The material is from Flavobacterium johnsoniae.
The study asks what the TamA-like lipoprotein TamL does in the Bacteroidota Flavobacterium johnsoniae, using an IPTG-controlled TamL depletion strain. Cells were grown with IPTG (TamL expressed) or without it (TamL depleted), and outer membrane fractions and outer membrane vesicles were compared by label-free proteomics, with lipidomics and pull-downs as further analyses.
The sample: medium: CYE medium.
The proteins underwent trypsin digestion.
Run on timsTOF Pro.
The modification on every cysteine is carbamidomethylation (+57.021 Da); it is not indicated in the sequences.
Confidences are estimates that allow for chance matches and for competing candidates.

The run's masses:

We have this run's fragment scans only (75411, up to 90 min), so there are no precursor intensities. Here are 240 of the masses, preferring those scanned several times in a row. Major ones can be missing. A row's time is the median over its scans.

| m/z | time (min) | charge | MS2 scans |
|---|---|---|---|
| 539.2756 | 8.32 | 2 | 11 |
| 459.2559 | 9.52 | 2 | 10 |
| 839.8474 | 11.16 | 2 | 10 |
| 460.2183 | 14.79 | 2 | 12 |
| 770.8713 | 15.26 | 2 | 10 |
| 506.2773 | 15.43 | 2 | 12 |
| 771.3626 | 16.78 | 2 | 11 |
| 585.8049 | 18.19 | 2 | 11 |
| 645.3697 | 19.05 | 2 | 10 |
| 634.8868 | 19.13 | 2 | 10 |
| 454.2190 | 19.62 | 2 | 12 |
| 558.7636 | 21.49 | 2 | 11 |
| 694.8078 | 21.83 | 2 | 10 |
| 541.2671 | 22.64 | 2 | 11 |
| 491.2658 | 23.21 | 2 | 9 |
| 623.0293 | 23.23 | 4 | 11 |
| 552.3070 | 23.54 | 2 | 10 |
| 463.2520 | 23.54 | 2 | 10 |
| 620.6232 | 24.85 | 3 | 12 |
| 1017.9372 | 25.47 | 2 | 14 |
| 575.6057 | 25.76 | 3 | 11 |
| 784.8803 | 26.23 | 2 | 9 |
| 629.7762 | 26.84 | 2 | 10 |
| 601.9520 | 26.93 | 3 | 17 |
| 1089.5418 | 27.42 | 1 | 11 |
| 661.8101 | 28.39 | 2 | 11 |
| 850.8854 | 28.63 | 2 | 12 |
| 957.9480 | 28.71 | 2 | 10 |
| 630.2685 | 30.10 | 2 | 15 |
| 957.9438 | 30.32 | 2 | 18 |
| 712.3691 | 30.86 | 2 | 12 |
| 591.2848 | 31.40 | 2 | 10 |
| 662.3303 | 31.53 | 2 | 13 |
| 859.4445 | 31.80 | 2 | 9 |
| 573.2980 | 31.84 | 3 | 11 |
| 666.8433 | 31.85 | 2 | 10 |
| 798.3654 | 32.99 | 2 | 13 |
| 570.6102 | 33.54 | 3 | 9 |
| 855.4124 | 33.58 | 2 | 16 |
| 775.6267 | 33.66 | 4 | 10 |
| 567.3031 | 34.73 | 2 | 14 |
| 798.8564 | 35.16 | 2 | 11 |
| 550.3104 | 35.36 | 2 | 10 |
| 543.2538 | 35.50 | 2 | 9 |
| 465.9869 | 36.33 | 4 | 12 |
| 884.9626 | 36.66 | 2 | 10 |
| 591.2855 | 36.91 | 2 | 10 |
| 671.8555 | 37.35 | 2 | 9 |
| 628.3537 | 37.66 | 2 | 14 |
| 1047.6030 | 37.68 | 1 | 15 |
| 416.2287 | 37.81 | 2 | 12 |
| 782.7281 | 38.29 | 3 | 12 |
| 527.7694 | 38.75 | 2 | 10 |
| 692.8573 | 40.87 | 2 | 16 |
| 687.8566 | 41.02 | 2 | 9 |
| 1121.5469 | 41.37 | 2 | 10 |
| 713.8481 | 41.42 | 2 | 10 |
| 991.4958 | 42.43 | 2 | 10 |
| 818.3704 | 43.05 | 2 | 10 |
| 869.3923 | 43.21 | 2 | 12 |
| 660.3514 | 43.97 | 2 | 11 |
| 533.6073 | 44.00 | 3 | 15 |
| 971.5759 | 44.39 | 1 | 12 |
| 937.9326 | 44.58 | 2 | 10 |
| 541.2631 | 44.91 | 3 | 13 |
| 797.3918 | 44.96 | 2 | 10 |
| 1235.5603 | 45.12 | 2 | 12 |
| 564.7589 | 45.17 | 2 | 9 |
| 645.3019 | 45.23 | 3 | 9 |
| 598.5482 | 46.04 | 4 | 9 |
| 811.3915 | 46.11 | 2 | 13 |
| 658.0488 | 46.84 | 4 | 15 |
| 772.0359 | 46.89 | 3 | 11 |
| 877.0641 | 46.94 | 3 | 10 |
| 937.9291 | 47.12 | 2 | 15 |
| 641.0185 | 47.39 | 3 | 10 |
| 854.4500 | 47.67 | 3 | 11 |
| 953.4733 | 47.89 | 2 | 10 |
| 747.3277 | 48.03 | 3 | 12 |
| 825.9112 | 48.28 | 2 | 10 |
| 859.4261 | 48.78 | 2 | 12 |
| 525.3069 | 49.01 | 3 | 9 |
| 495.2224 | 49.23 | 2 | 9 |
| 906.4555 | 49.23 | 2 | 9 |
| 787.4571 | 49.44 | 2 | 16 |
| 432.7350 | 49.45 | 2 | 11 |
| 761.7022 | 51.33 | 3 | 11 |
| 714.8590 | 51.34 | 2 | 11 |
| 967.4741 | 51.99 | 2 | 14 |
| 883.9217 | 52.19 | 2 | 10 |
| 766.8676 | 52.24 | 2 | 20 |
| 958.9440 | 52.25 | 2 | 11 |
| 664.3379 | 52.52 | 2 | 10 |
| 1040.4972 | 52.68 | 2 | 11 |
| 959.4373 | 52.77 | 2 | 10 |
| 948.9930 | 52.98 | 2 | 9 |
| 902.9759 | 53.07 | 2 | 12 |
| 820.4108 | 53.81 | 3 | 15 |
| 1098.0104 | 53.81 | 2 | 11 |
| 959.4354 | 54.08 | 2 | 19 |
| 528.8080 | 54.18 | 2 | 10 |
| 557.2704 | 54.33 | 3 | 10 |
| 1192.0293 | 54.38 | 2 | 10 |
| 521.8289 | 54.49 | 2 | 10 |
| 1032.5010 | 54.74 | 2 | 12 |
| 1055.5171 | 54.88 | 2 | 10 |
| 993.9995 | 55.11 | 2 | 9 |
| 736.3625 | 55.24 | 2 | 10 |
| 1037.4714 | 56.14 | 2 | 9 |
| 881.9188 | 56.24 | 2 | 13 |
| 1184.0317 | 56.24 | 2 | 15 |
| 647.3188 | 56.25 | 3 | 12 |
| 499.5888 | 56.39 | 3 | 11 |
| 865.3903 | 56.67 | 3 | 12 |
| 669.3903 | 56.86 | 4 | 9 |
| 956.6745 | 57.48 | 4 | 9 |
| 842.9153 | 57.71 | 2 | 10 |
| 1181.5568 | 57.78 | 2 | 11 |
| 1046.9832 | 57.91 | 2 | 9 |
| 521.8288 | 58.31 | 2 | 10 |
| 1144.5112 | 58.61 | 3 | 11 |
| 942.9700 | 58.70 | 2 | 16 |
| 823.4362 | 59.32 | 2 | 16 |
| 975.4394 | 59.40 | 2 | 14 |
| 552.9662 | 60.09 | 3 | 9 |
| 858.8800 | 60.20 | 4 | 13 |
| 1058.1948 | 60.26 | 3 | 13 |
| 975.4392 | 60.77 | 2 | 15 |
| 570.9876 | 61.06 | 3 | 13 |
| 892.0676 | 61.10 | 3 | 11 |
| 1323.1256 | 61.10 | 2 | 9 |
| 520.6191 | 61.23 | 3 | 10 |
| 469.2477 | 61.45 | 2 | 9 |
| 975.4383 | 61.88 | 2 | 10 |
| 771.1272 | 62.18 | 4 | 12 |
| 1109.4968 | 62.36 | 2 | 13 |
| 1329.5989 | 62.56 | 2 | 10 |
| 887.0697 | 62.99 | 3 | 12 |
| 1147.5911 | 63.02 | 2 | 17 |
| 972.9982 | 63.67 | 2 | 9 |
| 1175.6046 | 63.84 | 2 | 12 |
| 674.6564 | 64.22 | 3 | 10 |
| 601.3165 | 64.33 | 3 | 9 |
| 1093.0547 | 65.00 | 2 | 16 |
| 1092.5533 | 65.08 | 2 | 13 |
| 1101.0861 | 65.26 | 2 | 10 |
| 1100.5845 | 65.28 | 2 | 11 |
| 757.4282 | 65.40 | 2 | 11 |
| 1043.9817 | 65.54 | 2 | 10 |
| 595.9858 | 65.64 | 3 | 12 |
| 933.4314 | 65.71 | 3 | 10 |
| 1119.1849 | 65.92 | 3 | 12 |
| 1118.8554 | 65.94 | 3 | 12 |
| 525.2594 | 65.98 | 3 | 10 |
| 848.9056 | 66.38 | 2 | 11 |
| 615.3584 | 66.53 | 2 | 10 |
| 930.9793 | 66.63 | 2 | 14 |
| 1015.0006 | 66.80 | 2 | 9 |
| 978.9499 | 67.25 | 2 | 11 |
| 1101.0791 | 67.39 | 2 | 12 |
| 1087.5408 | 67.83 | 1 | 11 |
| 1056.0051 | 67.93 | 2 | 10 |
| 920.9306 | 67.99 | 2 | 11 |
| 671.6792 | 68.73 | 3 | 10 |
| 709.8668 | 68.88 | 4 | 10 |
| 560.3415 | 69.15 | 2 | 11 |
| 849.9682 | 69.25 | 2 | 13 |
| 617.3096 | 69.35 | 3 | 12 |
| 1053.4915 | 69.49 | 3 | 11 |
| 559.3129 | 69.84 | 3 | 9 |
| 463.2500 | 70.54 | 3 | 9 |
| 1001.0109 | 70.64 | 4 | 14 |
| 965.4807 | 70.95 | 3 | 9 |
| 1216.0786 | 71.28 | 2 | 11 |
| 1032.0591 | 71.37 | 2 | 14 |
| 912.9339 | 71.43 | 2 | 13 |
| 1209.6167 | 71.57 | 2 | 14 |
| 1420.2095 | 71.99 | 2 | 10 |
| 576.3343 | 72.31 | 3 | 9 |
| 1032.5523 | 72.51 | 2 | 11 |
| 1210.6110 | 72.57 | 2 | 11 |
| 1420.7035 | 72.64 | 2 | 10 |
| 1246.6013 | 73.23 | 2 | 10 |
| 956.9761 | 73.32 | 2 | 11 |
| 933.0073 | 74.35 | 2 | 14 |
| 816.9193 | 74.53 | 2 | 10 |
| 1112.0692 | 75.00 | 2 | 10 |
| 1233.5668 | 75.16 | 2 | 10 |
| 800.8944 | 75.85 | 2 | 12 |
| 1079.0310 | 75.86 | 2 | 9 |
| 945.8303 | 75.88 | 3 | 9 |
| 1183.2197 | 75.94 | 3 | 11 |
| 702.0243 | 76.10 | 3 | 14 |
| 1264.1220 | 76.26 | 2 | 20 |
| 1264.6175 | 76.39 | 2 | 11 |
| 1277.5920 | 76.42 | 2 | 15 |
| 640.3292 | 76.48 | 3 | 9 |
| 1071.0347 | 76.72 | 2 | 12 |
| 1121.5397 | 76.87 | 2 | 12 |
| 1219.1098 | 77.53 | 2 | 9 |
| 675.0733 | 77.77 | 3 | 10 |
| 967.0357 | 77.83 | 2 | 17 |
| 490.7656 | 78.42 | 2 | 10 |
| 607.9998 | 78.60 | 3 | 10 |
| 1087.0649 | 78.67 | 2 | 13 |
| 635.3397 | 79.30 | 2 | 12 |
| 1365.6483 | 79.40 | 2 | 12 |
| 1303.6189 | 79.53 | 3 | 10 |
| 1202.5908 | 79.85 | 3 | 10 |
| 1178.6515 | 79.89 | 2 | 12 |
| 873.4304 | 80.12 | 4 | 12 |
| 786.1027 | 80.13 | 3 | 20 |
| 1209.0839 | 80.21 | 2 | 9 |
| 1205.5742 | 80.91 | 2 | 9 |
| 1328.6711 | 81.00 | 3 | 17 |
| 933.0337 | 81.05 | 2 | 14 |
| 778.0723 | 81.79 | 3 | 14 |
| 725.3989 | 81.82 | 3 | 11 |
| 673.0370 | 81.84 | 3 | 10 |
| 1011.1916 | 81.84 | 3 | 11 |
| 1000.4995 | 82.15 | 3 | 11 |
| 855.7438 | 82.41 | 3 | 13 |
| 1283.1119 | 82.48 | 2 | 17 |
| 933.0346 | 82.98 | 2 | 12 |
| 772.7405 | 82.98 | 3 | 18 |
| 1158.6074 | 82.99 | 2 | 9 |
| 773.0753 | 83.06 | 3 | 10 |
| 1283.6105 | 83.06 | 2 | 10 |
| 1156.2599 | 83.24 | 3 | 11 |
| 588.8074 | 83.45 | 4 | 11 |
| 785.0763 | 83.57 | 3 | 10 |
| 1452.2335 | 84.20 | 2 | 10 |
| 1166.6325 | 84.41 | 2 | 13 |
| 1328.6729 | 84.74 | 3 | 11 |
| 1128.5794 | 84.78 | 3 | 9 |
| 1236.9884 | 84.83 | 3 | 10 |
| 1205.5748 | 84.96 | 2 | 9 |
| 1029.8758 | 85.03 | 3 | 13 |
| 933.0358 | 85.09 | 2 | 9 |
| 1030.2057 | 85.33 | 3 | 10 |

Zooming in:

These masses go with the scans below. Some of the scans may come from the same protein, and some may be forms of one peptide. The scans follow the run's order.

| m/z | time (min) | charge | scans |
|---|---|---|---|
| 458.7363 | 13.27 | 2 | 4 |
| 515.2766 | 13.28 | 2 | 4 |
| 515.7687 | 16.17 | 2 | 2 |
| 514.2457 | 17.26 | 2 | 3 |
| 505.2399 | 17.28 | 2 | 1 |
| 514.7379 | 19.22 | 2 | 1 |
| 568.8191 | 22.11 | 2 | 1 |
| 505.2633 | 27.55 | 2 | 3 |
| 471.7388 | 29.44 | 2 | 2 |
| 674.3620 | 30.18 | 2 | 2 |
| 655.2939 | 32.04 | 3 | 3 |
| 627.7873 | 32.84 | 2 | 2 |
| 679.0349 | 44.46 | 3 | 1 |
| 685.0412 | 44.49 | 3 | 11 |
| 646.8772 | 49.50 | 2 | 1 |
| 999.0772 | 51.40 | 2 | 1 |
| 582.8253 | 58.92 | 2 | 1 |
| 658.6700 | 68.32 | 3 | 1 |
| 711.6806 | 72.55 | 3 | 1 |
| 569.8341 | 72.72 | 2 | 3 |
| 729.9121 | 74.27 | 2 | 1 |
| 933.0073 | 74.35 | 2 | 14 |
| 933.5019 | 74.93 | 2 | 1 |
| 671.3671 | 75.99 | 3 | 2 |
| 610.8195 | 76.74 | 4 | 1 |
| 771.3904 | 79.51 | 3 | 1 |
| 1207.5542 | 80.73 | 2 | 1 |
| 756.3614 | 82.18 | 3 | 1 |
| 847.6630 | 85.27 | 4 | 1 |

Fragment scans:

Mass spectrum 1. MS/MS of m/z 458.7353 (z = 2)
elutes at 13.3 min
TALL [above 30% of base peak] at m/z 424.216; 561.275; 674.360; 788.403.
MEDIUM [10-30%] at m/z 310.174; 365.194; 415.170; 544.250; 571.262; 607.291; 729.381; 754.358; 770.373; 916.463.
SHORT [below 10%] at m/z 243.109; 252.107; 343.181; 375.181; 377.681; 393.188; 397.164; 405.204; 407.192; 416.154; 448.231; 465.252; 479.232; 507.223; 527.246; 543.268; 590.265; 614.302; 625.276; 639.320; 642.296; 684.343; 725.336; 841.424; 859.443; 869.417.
Peptide call: GANIHNYK
ID confidence: very high, 99%
Alternatives: none close
Protein: L-glutamate gamma-semialdehyde dehydrogenase (SAMN05444388_101152, A0A1M5FX64)
Matched peaks: {"b3": 243.109, "internal HN": 252.107, "y2": 310.174, "internal NIH": 365.194, "y3-NH3": 407.192, "internal HNY": 415.170, "y3": 424.216, "internal NIHN": 479.232, "y4-H2O": 543.268, "y4-NH3": 544.250, "y4": 561.275, "b6-NH3": 590.265, "b6": 607.291, "y5": 674.360, "y6": 788.403, "y7": 859.443, "parent": 916.463}

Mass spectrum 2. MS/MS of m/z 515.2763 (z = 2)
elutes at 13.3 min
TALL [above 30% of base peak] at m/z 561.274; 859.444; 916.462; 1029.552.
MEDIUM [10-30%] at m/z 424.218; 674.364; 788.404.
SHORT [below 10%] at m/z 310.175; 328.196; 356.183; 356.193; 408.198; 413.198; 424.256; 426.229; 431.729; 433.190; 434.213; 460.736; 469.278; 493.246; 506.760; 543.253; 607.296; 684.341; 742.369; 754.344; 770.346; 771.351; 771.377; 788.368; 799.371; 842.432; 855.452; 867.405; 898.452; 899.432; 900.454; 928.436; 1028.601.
Against scan 1, the neutral mass is about 113.08 Da heavier. The peaks in common include scan 1's y2, y3, y4, y5, y6 and y7. Shifted by that mass: that scan's b3 to 356.193 (b4 here).
Peptide call: IGANIHNYK
ID confidence: very high, 99%
Alternatives: none close
Protein: L-glutamate gamma-semialdehyde dehydrogenase (SAMN05444388_101152, A0A1M5FX64)
Matched peaks: {"y2": 310.175, "a4": 328.196, "b4": 356.193, "y3": 424.218, "b5": 469.278, "parent-NH3++": 506.760, "y4": 561.274, "y5": 674.364, "y6-NH3": 771.377, "y6": 788.404, "y7": 859.444, "y8-NH3": 899.432, "y8": 916.462, "parent": 1029.552}

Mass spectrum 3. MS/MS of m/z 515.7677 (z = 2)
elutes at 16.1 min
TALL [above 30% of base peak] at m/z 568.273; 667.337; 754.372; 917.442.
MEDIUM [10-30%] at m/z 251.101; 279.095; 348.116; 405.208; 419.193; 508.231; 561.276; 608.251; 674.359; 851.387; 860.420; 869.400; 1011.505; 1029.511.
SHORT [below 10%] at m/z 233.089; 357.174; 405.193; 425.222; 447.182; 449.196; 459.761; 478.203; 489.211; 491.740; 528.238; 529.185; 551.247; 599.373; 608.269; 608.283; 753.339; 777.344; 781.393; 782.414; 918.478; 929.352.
Against scan 2, this peptide measures about 0.98 Da heavier. Recurring here: that scan's y4 and y5. Moved by the same mass: scan 2's b4 to 357.174, y7 to 860.420, y8 to 917.442.
Peptide call: IGAN[Deamidated]IHNYK
ID confidence: very high, 98%
Alternatives: none close
Protein: L-glutamate gamma-semialdehyde dehydrogenase (SAMN05444388_101152, A0A1M5FX64)
Matched peaks: {"b4": 357.174, "y4": 561.276, "y5": 674.359, "y7": 860.420, "y8": 917.442}

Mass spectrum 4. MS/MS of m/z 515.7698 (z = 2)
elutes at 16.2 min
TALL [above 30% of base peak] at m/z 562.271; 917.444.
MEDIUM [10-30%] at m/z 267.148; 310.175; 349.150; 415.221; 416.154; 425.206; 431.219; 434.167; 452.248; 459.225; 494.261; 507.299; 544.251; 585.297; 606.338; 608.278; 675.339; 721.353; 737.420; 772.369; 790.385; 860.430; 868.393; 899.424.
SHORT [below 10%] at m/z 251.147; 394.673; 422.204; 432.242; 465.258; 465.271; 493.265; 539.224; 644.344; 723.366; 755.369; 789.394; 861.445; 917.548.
Relative to scan 2, this peptide measures about 0.99 Da heavier. The peaks in common include that scan's y2. Shifted by that mass: that scan's y3 to 425.206, y4 to 562.271, y5 to 675.339, y6 to 789.394, y7 to 860.430.
Peptide call: IGANIHN[Deamidated]YK
ID confidence: very high, 99%
Alternatives: none close
Protein: L-glutamate gamma-semialdehyde dehydrogenase (SAMN05444388_101152, A0A1M5FX64)
Matched peaks: {"y2": 310.175, "internal HN[Deamidated]Y": 416.154, "y7-NH3++": 422.204, "y3": 425.206, "b5-NH3": 452.248, "y8++": 459.225, "y4-H2O": 544.251, "y4": 562.271, "b6": 606.338, "y5": 675.339, "b7": 721.353, "y6-NH3": 772.369, "y6": 789.394, "y7": 860.430, "y8": 917.444}

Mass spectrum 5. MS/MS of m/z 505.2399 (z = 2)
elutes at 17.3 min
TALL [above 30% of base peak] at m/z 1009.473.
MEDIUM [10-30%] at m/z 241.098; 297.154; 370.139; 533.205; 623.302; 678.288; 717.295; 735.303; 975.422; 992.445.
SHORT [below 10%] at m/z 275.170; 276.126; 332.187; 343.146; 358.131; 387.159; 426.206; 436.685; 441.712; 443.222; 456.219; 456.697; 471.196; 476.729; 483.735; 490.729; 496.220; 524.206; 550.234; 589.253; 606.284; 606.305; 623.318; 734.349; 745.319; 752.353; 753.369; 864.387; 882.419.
Peptide call: GAFE[Dehydrated]YQGQK
ID confidence: moderate, 75%
Alternatives: another sequence or form [very low, 25%]
Protein: L-glutamate gamma-semialdehyde dehydrogenase (SAMN05444388_101152, A0A1M5FX64), if the peptide is right
Matched peaks: {"y2": 275.170, "y3": 332.187, "b4": 387.159, "y4-NH3": 443.222, "y8++": 476.729, "b5": 550.234, "y5-NH3": 606.284, "y5": 623.318, "b6": 678.288, "b7-H2O": 717.295, "y6": 734.349, "b7": 735.303, "y7-NH3": 864.387, "parent": 1009.473}

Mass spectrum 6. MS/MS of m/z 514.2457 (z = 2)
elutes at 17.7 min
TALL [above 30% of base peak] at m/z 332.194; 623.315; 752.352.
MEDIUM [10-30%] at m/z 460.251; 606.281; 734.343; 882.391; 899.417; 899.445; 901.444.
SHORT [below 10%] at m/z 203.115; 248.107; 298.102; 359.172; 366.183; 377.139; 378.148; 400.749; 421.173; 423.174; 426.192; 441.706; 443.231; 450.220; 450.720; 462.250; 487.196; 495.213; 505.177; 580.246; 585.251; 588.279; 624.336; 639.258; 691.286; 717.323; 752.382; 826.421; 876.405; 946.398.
Peptide call: GAFEYQGQK
ID confidence: very high, 99%
Alternatives: none close
Protein: L-glutamate gamma-semialdehyde dehydrogenase (SAMN05444388_101152, A0A1M5FX64)
Matched peaks: {"y3": 332.194, "internal EYQ": 421.173, "y7-NH3++": 441.706, "y4-NH3": 443.231, "y7++": 450.220, "y4": 460.251, "y5-NH3": 606.281, "y5": 623.315, "y6-H2O": 734.343, "y6": 752.352, "y7-NH3": 882.391, "y7": 899.417}

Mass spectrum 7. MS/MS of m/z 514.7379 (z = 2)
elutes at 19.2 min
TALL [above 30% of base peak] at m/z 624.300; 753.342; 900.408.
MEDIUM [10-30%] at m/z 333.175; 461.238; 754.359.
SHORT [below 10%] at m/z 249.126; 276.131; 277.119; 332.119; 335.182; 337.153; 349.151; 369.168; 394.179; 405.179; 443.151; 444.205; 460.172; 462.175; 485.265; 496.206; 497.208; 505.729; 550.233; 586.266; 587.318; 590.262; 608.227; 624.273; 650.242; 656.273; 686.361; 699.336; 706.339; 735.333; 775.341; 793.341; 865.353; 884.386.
Compared with scan 6, this peptide measures about 0.98 Da heavier. Moved by the same mass: that scan's y3 to 333.175, y4 to 461.238, y5 to 624.300, y6 to 753.342, y7 to 900.408.
Peptide call: GAFEYQGQ[Deamidated]K
ID confidence: high, 95%
Alternatives: none close
Protein: L-glutamate gamma-semialdehyde dehydrogenase (SAMN05444388_101152, A0A1M5FX64)
Matched peaks: {"internal FE-CO": 249.126, "b3": 276.131, "internal FE": 277.119, "y3": 333.175, "internal YQG": 349.151, "b4": 405.179, "y4-NH3": 444.205, "y4": 461.238, "parent-H2O++": 505.729, "b5-H2O": 550.233, "y5": 624.300, "y6-H2O": 735.333, "y6": 753.342, "b8-NH3": 865.353, "y7": 900.408}

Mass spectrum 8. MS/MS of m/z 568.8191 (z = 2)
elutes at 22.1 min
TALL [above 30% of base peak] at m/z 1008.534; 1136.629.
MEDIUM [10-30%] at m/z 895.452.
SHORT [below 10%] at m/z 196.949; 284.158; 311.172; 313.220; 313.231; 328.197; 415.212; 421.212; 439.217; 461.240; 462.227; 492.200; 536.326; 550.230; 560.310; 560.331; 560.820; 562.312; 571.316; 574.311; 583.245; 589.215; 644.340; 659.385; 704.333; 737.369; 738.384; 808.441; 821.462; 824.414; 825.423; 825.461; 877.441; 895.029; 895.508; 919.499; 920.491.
Peptide call: KLASYIDQAK
ID confidence: very high, 99%
Alternatives: none close
Protein: L-glutamate gamma-semialdehyde dehydrogenase (SAMN05444388_101152, A0A1M5FX64)
Matched peaks: {"b3": 313.220, "y3-H2O": 328.197, "y8-H2O++": 439.217, "y4": 461.240, "parent-NH3++": 560.310, "y5": 574.311, "b6-NH3": 659.385, "y6": 737.369, "y7": 824.414, "y8-H2O": 877.441, "y8": 895.452, "b8": 919.499, "y9": 1008.534, "parent": 1136.629}

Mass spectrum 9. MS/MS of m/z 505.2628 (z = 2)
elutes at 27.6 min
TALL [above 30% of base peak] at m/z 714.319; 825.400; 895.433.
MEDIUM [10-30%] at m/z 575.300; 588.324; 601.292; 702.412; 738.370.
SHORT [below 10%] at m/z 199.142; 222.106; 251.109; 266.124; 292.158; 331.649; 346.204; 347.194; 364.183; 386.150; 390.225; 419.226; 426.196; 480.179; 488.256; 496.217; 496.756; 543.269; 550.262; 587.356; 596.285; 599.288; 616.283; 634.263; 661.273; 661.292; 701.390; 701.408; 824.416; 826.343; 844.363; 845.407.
Peptide call: LASYIDQ[Deamidated]AK
ID confidence: high, 95%
Alternatives: none close
Protein: L-glutamate gamma-semialdehyde dehydrogenase (SAMN05444388_101152, A0A1M5FX64)
Matched peaks: {"y3": 347.194, "parent-NH3++": 496.756, "y5": 575.300, "y6": 738.370, "y7": 825.400, "b8-H2O": 845.407}

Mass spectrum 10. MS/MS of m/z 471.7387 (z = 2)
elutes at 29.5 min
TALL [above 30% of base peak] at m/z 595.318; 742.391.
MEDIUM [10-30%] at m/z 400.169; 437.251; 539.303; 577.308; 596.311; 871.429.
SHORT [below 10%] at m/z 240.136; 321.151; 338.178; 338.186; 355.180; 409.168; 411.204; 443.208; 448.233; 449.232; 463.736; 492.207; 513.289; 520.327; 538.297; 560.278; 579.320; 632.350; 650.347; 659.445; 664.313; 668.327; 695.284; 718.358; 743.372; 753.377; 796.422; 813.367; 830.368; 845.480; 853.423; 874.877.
Peptide call: AEFGTVYR
ID confidence: very high, 99%
Alternatives: none close
Protein: Threonine--tRNA ligase (thrS, A5FP01)
Matched peaks: {"y2-NH3": 321.151, "y2": 338.186, "y3": 437.251, "y4": 538.297, "y5-H2O": 577.308, "y5": 595.318, "y6": 742.391, "y7-H2O": 853.423, "y7": 871.429}

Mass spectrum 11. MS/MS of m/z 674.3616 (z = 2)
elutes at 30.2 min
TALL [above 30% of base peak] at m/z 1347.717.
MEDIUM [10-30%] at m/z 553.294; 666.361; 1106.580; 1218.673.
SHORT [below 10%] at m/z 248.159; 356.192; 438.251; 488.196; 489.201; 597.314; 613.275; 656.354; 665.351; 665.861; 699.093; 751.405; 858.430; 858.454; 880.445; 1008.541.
Peptide call: ELPKEEQFVTK
ID confidence: very high, 99%
Alternatives: none close
Protein: Cytochrome c biogenesis protein, transmembrane region (Fjoh_2139, A5FHZ7)
Matched peaks: {"y2": 248.159, "y9++": 553.294, "b5": 597.314, "parent-H2O++": 665.351, "parent-NH3++": 665.861, "parent-NH3++ isotope": 666.361, "y6": 751.405, "y7": 880.445, "y8": 1008.541, "y10": 1218.673, "parent": 1347.717}

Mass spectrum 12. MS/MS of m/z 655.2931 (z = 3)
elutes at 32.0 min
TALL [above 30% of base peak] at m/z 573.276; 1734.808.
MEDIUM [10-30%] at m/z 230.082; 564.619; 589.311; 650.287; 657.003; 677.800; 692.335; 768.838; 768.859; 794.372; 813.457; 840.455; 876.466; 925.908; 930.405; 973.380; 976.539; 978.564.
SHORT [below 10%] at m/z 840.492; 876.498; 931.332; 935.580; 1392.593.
Peptide call: NDPTDDETRYNYVYAK
ID confidence: low, 60%
Alternatives: another sequence or form [low, 40%]
Protein: BatC-like protein (Fjoh_0721, A5FM13), if the peptide is right
Matched peaks: {"b2": 230.082, "y9++": 589.311, "y12++": 768.859, "y14": 1734.808}

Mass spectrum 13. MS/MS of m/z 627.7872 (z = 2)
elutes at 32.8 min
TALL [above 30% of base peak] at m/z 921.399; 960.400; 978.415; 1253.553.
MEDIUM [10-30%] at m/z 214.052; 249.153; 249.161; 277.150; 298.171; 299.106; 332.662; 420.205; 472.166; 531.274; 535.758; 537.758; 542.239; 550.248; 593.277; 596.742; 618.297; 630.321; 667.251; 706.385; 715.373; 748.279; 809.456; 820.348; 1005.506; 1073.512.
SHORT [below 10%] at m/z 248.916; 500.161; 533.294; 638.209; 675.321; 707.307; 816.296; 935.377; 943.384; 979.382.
Peptide call: YIGTDENWEK
ID confidence: high, 90%
Alternatives: none close
Protein: Threonine--tRNA ligase (thrS, A5FP01)
Matched peaks: {"a2": 249.161, "b2": 277.150, "b5": 550.248, "y6": 820.348, "y7": 921.399, "y8-H2O": 960.400, "y8": 978.415}

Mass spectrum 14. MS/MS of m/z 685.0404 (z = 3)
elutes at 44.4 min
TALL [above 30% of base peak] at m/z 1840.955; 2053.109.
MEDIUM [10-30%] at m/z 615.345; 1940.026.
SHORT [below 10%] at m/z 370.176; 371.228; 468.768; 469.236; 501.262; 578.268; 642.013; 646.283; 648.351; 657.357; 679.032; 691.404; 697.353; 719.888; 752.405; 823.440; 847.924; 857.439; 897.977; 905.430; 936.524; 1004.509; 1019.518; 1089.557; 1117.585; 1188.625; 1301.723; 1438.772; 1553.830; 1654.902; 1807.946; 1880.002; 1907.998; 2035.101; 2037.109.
Peptide call: IVGETGGKDFIIAHPSANVK
ID confidence: very high, 99%
Alternatives: none close
Protein: L-glutamate gamma-semialdehyde dehydrogenase (SAMN05444388_101152, A0A1M5FX64)
Matched peaks: {"internal PSAN": 370.176, "y9++": 468.768, "y5-NH3": 501.262, "y6": 615.345, "parent-H2O+++": 679.032, "b14++": 719.888, "y7": 752.405, "y8": 823.440, "b9": 857.439, "y9": 936.524, "b10": 1004.509, "b11": 1117.585, "b13": 1301.723, "b14": 1438.772, "y15": 1553.830, "y16": 1654.902, "b18": 1807.946, "y18": 1840.955, "y19": 1940.026, "parent": 2053.109}

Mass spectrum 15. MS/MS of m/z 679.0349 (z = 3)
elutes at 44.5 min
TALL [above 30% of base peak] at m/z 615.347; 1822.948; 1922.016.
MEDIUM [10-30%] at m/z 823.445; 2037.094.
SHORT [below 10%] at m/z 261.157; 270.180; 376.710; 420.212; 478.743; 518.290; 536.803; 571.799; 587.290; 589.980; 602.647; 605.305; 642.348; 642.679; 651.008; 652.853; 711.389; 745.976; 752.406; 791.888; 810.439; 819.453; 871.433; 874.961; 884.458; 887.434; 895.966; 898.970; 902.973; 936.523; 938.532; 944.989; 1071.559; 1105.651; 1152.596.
Against scan 14, the neutral mass is about 18.02 Da lighter. Shared peaks include that scan's y6, y7, y8 and y9. Moved by the same mass: scan 14's y18 to 1822.948, y19 to 1922.016.
Peptide call: IVGETGGKD[Dehydrated]FIIAHPSANVK
ID confidence: low, 55%
Alternatives: IVGET[Dehydrated]GGKDFIIAHPSANVK [very low, 25%]; IVGE[Dehydrated]TGGKDFIIAHPSANVK [very low, 10%]; another sequence or form [very low, 10%]
Too few site-determining ions to place the modification firmly.
Protein: L-glutamate gamma-semialdehyde dehydrogenase (SAMN05444388_101152, A0A1M5FX64)
Matched peaks under the best match: {"internal FI": 261.157, "b3": 270.180, "y7++": 376.710, "b9++": 420.212, "y5": 518.290, "y6": 615.347, "b13++": 642.348, "y13++": 711.389, "y7": 752.406, "y16-NH3++": 810.439, "y8": 823.445, "y17-NH3++": 874.961, "y18-H2O++": 902.973, "y9": 936.523, "b19++": 944.989, "y18": 1822.948, "y19": 1922.016}

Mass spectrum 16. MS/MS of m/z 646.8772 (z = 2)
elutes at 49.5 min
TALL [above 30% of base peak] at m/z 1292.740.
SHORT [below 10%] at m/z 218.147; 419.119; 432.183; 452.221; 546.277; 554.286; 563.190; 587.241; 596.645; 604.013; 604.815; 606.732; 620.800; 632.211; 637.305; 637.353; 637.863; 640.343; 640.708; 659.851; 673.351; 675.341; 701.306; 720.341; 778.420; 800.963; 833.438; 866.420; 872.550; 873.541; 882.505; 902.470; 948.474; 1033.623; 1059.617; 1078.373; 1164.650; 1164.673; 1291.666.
Peptide call: KYEGEIILISK
ID confidence: high, 90%
Alternatives: none close
Protein: Membrane fusion protein, cobalt-zinc-cadmium efflux system (SAMN05444388_1254, A0A1M6Y228)
Matched peaks: {"parent-H2O++": 637.863, "b7": 833.438, "y8": 872.550, "b9": 1059.617, "y10": 1164.650, "parent": 1292.740}

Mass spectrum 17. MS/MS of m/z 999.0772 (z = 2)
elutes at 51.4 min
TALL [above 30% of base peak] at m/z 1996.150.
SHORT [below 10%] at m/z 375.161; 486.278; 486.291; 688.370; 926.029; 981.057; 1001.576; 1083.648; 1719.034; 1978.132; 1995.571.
Peptide call: unidentified

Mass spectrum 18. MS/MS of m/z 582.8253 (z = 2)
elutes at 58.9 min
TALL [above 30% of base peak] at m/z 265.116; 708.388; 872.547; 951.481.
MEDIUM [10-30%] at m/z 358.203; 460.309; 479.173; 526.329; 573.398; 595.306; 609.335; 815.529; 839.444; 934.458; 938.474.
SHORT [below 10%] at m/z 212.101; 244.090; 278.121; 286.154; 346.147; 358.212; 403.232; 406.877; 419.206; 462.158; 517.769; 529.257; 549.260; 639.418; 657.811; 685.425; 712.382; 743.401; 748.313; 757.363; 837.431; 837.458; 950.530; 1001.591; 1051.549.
Peptide call: YEGEIILISK
ID confidence: very high, 99%
Alternatives: none close
Protein: Membrane fusion protein, cobalt-zinc-cadmium efflux system (SAMN05444388_1254, A0A1M6Y228)
Matched peaks: {"a2": 265.116, "y4": 460.309, "b4": 479.173, "y5": 573.398, "y7": 815.529, "y8": 872.547, "y9": 1001.591}

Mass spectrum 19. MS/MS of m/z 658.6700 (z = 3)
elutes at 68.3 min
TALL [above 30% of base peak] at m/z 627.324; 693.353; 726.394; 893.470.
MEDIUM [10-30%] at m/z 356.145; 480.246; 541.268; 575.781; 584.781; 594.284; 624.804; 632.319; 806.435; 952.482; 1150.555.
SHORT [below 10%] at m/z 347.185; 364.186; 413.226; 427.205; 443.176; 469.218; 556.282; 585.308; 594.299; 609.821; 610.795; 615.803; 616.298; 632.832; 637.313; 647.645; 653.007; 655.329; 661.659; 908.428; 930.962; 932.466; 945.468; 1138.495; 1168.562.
Peptide call: ISFAHAVPEESIVNFEGK
ID confidence: very high, 99%
Alternatives: none close
Protein: Membrane fusion protein, cobalt-zinc-cadmium efflux system (SAMN05444388_1254, A0A1M6Y228)
Matched peaks: {"y6++": 347.185, "internal PEE": 356.145, "internal FAHA": 427.205, "internal PEES": 443.176, "y4": 480.246, "b10++": 541.268, "b5": 556.282, "b11-H2O++": 575.781, "b11++": 584.781, "y5": 594.284, "y11-H2O++": 615.803, "y11-NH3++": 616.298, "y11++": 624.804, "b6": 627.324, "b12-H2O++": 632.319, "parent-NH3+++": 653.007, "internal PEESIV": 655.329, "y6": 693.353, "b7": 726.394, "y7": 806.435, "y8": 893.470, "y17++": 930.962, "b9": 952.482, "b11-H2O": 1150.555, "b11": 1168.562}

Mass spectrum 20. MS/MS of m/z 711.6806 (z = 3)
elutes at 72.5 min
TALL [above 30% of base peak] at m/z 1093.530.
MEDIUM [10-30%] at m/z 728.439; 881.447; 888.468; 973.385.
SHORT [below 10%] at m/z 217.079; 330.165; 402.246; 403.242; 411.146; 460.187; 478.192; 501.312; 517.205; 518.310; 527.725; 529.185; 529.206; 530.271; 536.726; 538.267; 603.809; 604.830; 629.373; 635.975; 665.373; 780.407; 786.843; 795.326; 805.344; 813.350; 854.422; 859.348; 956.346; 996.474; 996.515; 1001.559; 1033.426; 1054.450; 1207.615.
Peptide call: GLNPEM[Oxidation]ETSGVDINGTPRTK with an M+1 precursor
ID confidence: very low, 25%
Alternatives: another sequence or form [moderate, 75%]
Protein: TonB-linked outer membrane protein, SusC/RagA family (SAMN05444388_11366, A0A1M5UA12), if the peptide is right
Matched peaks: {"y4": 501.312}

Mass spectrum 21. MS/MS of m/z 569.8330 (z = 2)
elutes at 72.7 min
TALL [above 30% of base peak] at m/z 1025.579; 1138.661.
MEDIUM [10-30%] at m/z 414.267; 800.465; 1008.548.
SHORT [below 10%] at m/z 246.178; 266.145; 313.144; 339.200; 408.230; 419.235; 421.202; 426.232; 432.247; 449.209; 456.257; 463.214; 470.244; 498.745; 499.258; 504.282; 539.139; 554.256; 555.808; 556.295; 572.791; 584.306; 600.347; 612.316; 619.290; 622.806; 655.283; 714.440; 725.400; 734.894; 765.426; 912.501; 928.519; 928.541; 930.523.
Peptide call: IPQSLWPAVK
ID confidence: very high, 99%
Alternatives: none close
Protein: L-glutamate gamma-semialdehyde dehydrogenase (SAMN05444388_101152, A0A1M5FX64)
Matched peaks: {"y2": 246.178, "b3": 339.200, "y4": 414.267, "b4": 426.232, "y8-NH3++": 456.257, "y9-H2O++": 504.282, "y5": 600.347, "b6": 725.400, "y7": 800.465, "y8": 928.519, "y9-NH3": 1008.548, "y9": 1025.579, "parent": 1138.661}

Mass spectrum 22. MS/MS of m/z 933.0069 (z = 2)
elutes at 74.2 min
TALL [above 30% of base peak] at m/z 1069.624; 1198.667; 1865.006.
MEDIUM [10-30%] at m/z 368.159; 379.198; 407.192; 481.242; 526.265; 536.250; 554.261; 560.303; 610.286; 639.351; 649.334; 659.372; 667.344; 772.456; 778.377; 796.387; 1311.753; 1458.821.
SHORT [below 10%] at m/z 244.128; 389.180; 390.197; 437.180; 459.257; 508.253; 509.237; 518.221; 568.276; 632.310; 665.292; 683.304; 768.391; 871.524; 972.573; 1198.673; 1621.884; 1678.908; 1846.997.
Peptide call: SVGYFIEPTVIVTTNPK
ID confidence: very high, 99%
Alternatives: none close
Protein: L-glutamate gamma-semialdehyde dehydrogenase (SAMN05444388_101152, A0A1M5FX64)
Matched peaks: {"b3": 244.128, "internal GYF": 368.159, "a4": 379.198, "b4-H2O": 389.180, "b4": 407.192, "y4": 459.257, "internal GYFI": 481.242, "a5": 526.265, "b5-H2O": 536.250, "b5": 554.261, "y5": 560.303, "a6": 639.351, "b6-H2O": 649.334, "y6": 659.372, "b6": 667.344, "a7": 768.391, "y7": 772.456, "b7-H2O": 778.377, "b7": 796.387, "y8": 871.524, "y9": 972.573, "y10": 1069.624, "y11": 1198.667, "y12": 1311.753, "y13": 1458.821, "y14": 1621.884, "y15": 1678.908, "parent": 1865.006}

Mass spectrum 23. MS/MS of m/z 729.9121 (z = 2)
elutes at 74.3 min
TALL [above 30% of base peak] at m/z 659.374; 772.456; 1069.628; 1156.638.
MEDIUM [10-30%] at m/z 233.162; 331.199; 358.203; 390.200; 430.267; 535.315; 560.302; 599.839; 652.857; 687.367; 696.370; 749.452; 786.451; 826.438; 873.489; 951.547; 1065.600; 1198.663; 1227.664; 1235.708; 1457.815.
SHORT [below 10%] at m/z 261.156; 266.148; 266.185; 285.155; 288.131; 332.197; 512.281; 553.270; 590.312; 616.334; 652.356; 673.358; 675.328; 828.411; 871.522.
Compared with scan 22, the neutral mass is about 406.19 Da lighter. Recurring here: scan 22's y5, y6, y7, y8, y10 and y11. Shifted by that mass: scan 22's b6 to 261.156 (b2 here), b7 to 390.200 (b3 here).
Peptide call: FIEPTVIVTTNPK
ID confidence: very high, 99%
Alternatives: none close
Protein: L-glutamate gamma-semialdehyde dehydrogenase (SAMN05444388_101152, A0A1M5FX64)
Matched peaks: {"a2": 233.162, "b2": 261.156, "y3": 358.203, "b3": 390.200, "y10++": 535.315, "y5": 560.302, "y11++": 599.839, "y6": 659.374, "b6": 687.367, "y7": 772.456, "y8": 871.522, "y10": 1069.628, "y11": 1198.663}

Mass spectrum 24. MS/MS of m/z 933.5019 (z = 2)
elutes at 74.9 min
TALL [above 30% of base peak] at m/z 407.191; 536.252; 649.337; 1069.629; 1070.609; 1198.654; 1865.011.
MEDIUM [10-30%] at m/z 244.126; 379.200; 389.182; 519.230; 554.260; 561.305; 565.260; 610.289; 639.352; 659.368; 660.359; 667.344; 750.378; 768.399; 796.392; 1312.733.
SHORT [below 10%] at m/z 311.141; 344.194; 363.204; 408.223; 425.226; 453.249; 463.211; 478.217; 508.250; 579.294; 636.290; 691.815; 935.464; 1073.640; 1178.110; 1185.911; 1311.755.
Peptide call: SVGYFIEPTVIVTTNPK with an M+1 precursor
ID confidence: moderate, 75%
Alternatives: SVGYFIEPTVIVTTN[Deamidated]PK [very low, 5%]; another sequence or form [very low, 20%]
The extra dalton could be deamidation or an isotope peak.
Protein: L-glutamate gamma-semialdehyde dehydrogenase (SAMN05444388_101152, A0A1M5FX64), if the peptide is right
Matched peaks under the best match: {"b3": 244.126, "internal YF": 311.141, "a4": 379.200, "b4-H2O": 389.182, "b4": 407.191, "b5-H2O": 536.252, "b5": 554.260, "a6": 639.352, "b6-H2O": 649.337, "y6": 659.368, "b6": 667.344, "b7": 796.392, "y10": 1069.629, "y11": 1198.654, "y12": 1311.755, "parent": 1865.011}

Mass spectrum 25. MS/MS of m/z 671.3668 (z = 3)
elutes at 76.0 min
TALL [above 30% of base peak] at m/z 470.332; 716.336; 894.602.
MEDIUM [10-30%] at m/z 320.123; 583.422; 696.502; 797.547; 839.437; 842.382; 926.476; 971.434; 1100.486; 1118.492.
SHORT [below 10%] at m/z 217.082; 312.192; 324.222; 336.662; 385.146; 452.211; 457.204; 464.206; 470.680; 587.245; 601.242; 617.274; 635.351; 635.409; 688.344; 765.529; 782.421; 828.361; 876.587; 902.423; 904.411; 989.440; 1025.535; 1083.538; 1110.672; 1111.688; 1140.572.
Peptide call: KMENNVWSEPTILPILK
ID confidence: very high, 99%
Alternatives: none close
Protein: Cytochrome c biogenesis protein, transmembrane region (Fjoh_2139, A5FHZ7)
Matched peaks: {"internal SE": 217.082, "internal PTI": 312.192, "internal ENNV": 457.204, "y4": 470.332, "y5": 583.422, "b5": 617.274, "internal PTILPI": 635.409, "a6": 688.344, "y6": 696.502, "b6": 716.336, "y7": 797.547, "y8-H2O": 876.587, "y8": 894.602, "b7": 902.423, "b8-H2O": 971.434, "b8": 989.440, "b9-H2O": 1100.486, "y10": 1110.672, "b9": 1118.492}

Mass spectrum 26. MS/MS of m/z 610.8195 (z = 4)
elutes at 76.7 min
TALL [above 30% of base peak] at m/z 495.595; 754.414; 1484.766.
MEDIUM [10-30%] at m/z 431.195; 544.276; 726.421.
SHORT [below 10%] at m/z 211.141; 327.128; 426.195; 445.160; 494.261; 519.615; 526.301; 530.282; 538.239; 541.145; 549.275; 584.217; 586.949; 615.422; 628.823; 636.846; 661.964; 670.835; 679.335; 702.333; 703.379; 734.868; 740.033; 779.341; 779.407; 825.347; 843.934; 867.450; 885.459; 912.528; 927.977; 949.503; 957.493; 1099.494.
Peptide call: LPEGFPLMAPDNVFCHLNLKK
ID confidence: high, 90%
Alternatives: none close
Protein: Acetyltransferase (GNAT) domain-containing protein (SAMN05444388_1129, A0A1M5TRI6)
Matched peaks: {"b2": 211.141, "internal PDN": 327.128, "internal PDNV": 426.195, "internal PEGF": 431.195, "y12+++": 495.595, "y8++": 530.282, "b5": 544.276, "y5": 615.422, "y10++": 636.846, "a7": 726.421, "b7": 754.414, "y14++": 843.934, "b8-H2O": 867.450, "b8": 885.459, "y12": 1484.766}

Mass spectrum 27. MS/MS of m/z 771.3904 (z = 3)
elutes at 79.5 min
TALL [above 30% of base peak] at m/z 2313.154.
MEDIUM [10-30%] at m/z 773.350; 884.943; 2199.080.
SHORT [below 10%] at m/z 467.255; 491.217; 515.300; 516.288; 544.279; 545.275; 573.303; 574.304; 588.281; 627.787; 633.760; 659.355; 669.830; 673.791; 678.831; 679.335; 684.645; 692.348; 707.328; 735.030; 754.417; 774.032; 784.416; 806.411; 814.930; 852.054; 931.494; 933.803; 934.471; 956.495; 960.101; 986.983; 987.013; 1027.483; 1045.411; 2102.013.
Peptide call: LPEGFPLMAPDNVFCHLNLK
ID confidence: high, 90%
Alternatives: none close
Protein: Acetyltransferase (GNAT) domain-containing protein (SAMN05444388_1129, A0A1M5TRI6)
Matched peaks: {"b5": 544.279, "y11-H2O++": 669.830, "y11++": 678.831, "y11++ isotope": 679.335, "b7": 754.417, "y6": 784.416, "y15++": 884.943, "y7": 931.494, "b9": 956.495, "y17++": 986.983, "y18": 2102.013, "y19": 2199.080}

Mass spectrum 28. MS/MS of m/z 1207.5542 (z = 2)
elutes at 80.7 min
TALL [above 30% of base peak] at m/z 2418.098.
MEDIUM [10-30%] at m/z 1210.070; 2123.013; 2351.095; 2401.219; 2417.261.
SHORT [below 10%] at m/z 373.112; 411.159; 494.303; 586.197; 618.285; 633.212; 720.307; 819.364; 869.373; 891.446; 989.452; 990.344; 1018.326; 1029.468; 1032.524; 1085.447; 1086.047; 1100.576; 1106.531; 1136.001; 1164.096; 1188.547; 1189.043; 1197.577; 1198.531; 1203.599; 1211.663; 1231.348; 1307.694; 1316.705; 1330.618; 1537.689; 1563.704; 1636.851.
Peptide call: M[Oxidation]GSPEDFGNFITAVIHEGSFDK
ID confidence: low, 60%
Alternatives: another sequence or form [low, 40%]
Protein: L-glutamate gamma-semialdehyde dehydrogenase (SAMN05444388_101152, A0A1M5FX64), if the peptide is right
Matched peaks: {"b6": 633.212, "y7": 819.364, "y16++": 891.446, "y11": 1203.599, "y19": 2123.013}

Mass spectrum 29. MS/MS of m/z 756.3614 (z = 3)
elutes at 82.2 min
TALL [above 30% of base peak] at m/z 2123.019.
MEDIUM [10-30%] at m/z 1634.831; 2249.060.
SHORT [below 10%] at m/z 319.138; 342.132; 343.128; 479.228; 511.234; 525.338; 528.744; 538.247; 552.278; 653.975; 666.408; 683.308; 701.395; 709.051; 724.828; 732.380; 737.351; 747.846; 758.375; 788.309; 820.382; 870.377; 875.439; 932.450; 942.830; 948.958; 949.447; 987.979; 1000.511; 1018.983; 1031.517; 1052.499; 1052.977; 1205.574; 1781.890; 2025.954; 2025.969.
Peptide call: GSPEDFGNFITAVIHEGSFDK
ID confidence: high, 90%
Alternatives: none close
Protein: L-glutamate gamma-semialdehyde dehydrogenase (SAMN05444388_101152, A0A1M5FX64)
Matched peaks: {"internal FGN": 319.138, "internal PED": 342.132, "y13++": 732.380, "y20+++": 737.351, "y8": 932.450, "y17++": 948.958, "y9": 1031.517, "y15": 1634.831, "y16": 1781.890, "y18": 2025.954, "y19": 2123.019}

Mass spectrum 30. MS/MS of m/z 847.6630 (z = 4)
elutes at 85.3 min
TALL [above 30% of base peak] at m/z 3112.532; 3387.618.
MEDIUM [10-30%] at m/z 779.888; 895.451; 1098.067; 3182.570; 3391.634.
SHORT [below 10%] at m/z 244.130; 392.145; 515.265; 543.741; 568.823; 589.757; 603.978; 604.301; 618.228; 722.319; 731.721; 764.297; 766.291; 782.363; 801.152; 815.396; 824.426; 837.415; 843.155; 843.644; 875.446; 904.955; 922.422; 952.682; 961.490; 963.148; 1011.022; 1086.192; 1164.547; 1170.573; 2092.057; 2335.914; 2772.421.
Peptide call: MGSPEDFGNFITAVIHEGSFDKLASYIDQAK
ID confidence: high, 90%
Alternatives: none close
Protein: L-glutamate gamma-semialdehyde dehydrogenase (SAMN05444388_101152, A0A1M5FX64)
Matched peaks: {"internal DK": 244.130, "internal EDF": 392.145, "y10++": 568.823, "y20+++": 731.721, "b7": 764.297, "y7": 824.426, "parent-H2O++++": 843.155, "y24+++": 875.446, "y8": 895.451, "y16++": 904.955, "y17++": 961.490, "y18++": 1011.022, "y30+++": 1086.192, "y19": 2092.057, "y28": 3112.532, "y29-NH3": 3182.570, "parent": 3387.618}

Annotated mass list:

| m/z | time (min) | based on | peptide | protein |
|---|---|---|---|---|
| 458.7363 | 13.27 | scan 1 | GANIHNYK | L-glutamate gamma-semialdehyde dehydrogenase (A0A1M5FX64) |
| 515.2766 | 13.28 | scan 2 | IGANIHNYK | L-glutamate gamma-semialdehyde dehydrogenase (A0A1M5FX64) |
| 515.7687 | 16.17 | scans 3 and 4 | IGANIHN[Deamidated]YK | L-glutamate gamma-semialdehyde dehydrogenase (A0A1M5FX64) |
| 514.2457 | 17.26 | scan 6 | GAFEYQGQK | L-glutamate gamma-semialdehyde dehydrogenase (A0A1M5FX64) |
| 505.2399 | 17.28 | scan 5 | GAFE[Dehydrated]YQGQK (uncertain) | L-glutamate gamma-semialdehyde dehydrogenase (A0A1M5FX64), if the peptide is right |
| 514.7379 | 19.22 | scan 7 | GAFEYQGQ[Deamidated]K | L-glutamate gamma-semialdehyde dehydrogenase (A0A1M5FX64) |
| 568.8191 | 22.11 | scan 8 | KLASYIDQAK | L-glutamate gamma-semialdehyde dehydrogenase (A0A1M5FX64) |
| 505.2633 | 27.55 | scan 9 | LASYIDQ[Deamidated]AK | L-glutamate gamma-semialdehyde dehydrogenase (A0A1M5FX64) |
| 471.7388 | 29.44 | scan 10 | AEFGTVYR | thrS |
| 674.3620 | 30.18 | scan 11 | ELPKEEQFVTK | Cytochrome c biogenesis protein, transmembrane region (A5FHZ7) |
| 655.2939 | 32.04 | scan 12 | NDPTDDETRYNYVYAK (uncertain) | BatC-like protein (A5FM13), if the peptide is right |
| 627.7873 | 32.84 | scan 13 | YIGTDENWEK | thrS |
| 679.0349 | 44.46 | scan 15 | IVGETGGKD[Dehydrated]FIIAHPSANVK (site uncertain) | L-glutamate gamma-semialdehyde dehydrogenase (A0A1M5FX64) |
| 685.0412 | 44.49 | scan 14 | IVGETGGKDFIIAHPSANVK | L-glutamate gamma-semialdehyde dehydrogenase (A0A1M5FX64) |
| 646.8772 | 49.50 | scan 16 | KYEGEIILISK | Membrane fusion protein, cobalt-zinc-cadmium efflux system (A0A1M6Y228) |
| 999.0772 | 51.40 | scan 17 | unknown | - |
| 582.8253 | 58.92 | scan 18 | YEGEIILISK | Membrane fusion protein, cobalt-zinc-cadmium efflux system (A0A1M6Y228) |
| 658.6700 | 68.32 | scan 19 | ISFAHAVPEESIVNFEGK | Membrane fusion protein, cobalt-zinc-cadmium efflux system (A0A1M6Y228) |
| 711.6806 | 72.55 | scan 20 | GLNPEM[Oxidation]ETSGVDINGTPRTK with an M+1 precursor (only a guess) | TonB-linked outer membrane protein, SusC/RagA family (A0A1M5UA12), if the peptide is right |
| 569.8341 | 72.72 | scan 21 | IPQSLWPAVK | L-glutamate gamma-semialdehyde dehydrogenase (A0A1M5FX64) |
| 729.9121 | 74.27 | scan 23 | FIEPTVIVTTNPK | L-glutamate gamma-semialdehyde dehydrogenase (A0A1M5FX64) |
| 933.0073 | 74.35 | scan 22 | SVGYFIEPTVIVTTNPK | L-glutamate gamma-semialdehyde dehydrogenase (A0A1M5FX64) |
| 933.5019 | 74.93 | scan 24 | SVGYFIEPTVIVTTNPK with an M+1 precursor (uncertain) | L-glutamate gamma-semialdehyde dehydrogenase (A0A1M5FX64), if the peptide is right |
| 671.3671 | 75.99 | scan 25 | KMENNVWSEPTILPILK | Cytochrome c biogenesis protein, transmembrane region (A5FHZ7) |
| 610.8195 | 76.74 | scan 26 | LPEGFPLMAPDNVFCHLNLKK | Acetyltransferase (GNAT) domain-containing protein (A0A1M5TRI6) |
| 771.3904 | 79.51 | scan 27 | LPEGFPLMAPDNVFCHLNLK | Acetyltransferase (GNAT) domain-containing protein (A0A1M5TRI6) |
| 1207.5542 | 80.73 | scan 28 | M[Oxidation]GSPEDFGNFITAVIHEGSFDK (uncertain) | L-glutamate gamma-semialdehyde dehydrogenase (A0A1M5FX64), if the peptide is right |
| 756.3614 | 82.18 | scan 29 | GSPEDFGNFITAVIHEGSFDK | L-glutamate gamma-semialdehyde dehydrogenase (A0A1M5FX64) |
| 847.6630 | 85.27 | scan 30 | MGSPEDFGNFITAVIHEGSFDKLASYIDQAK | L-glutamate gamma-semialdehyde dehydrogenase (A0A1M5FX64) |

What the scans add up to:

- Scans 1, 2, 3, 4, 6, 7, 8, 9, 14, 15, 21, 22, 23, 29 and 30: 11 peptides of L-glutamate gamma-semialdehyde dehydrogenase (SAMN05444388_101152, A0A1M5FX64). These scans cover residues 277-285, 290-309, 318-326, 335-344, 356-386 and 402-418 of its 541 residues. Scans 5, 24 and 28 may belong here too.
- Scans 10 and 13: 2 peptides of Threonine--tRNA ligase (thrS, A5FP01). These scans cover residues 357-364 and 432-441 of its 648 residues.
- Scans 11 and 25: 2 peptides of Cytochrome c biogenesis protein, transmembrane region (Fjoh_2139, A5FHZ7). These scans cover residues 589-605 and 620-630 of its 695 residues.
- Scans 16, 18 and 19: 3 peptides of Membrane fusion protein, cobalt-zinc-cadmium efflux system (SAMN05444388_1254, A0A1M6Y228). These scans cover residues 268-278 and 313-330 of its 389 residues.
- Scans 26 and 27: 2 peptides of Acetyltransferase (GNAT) domain-containing protein (SAMN05444388_1129, A0A1M5TRI6). These scans cover residues 143-163 of its 163 residues.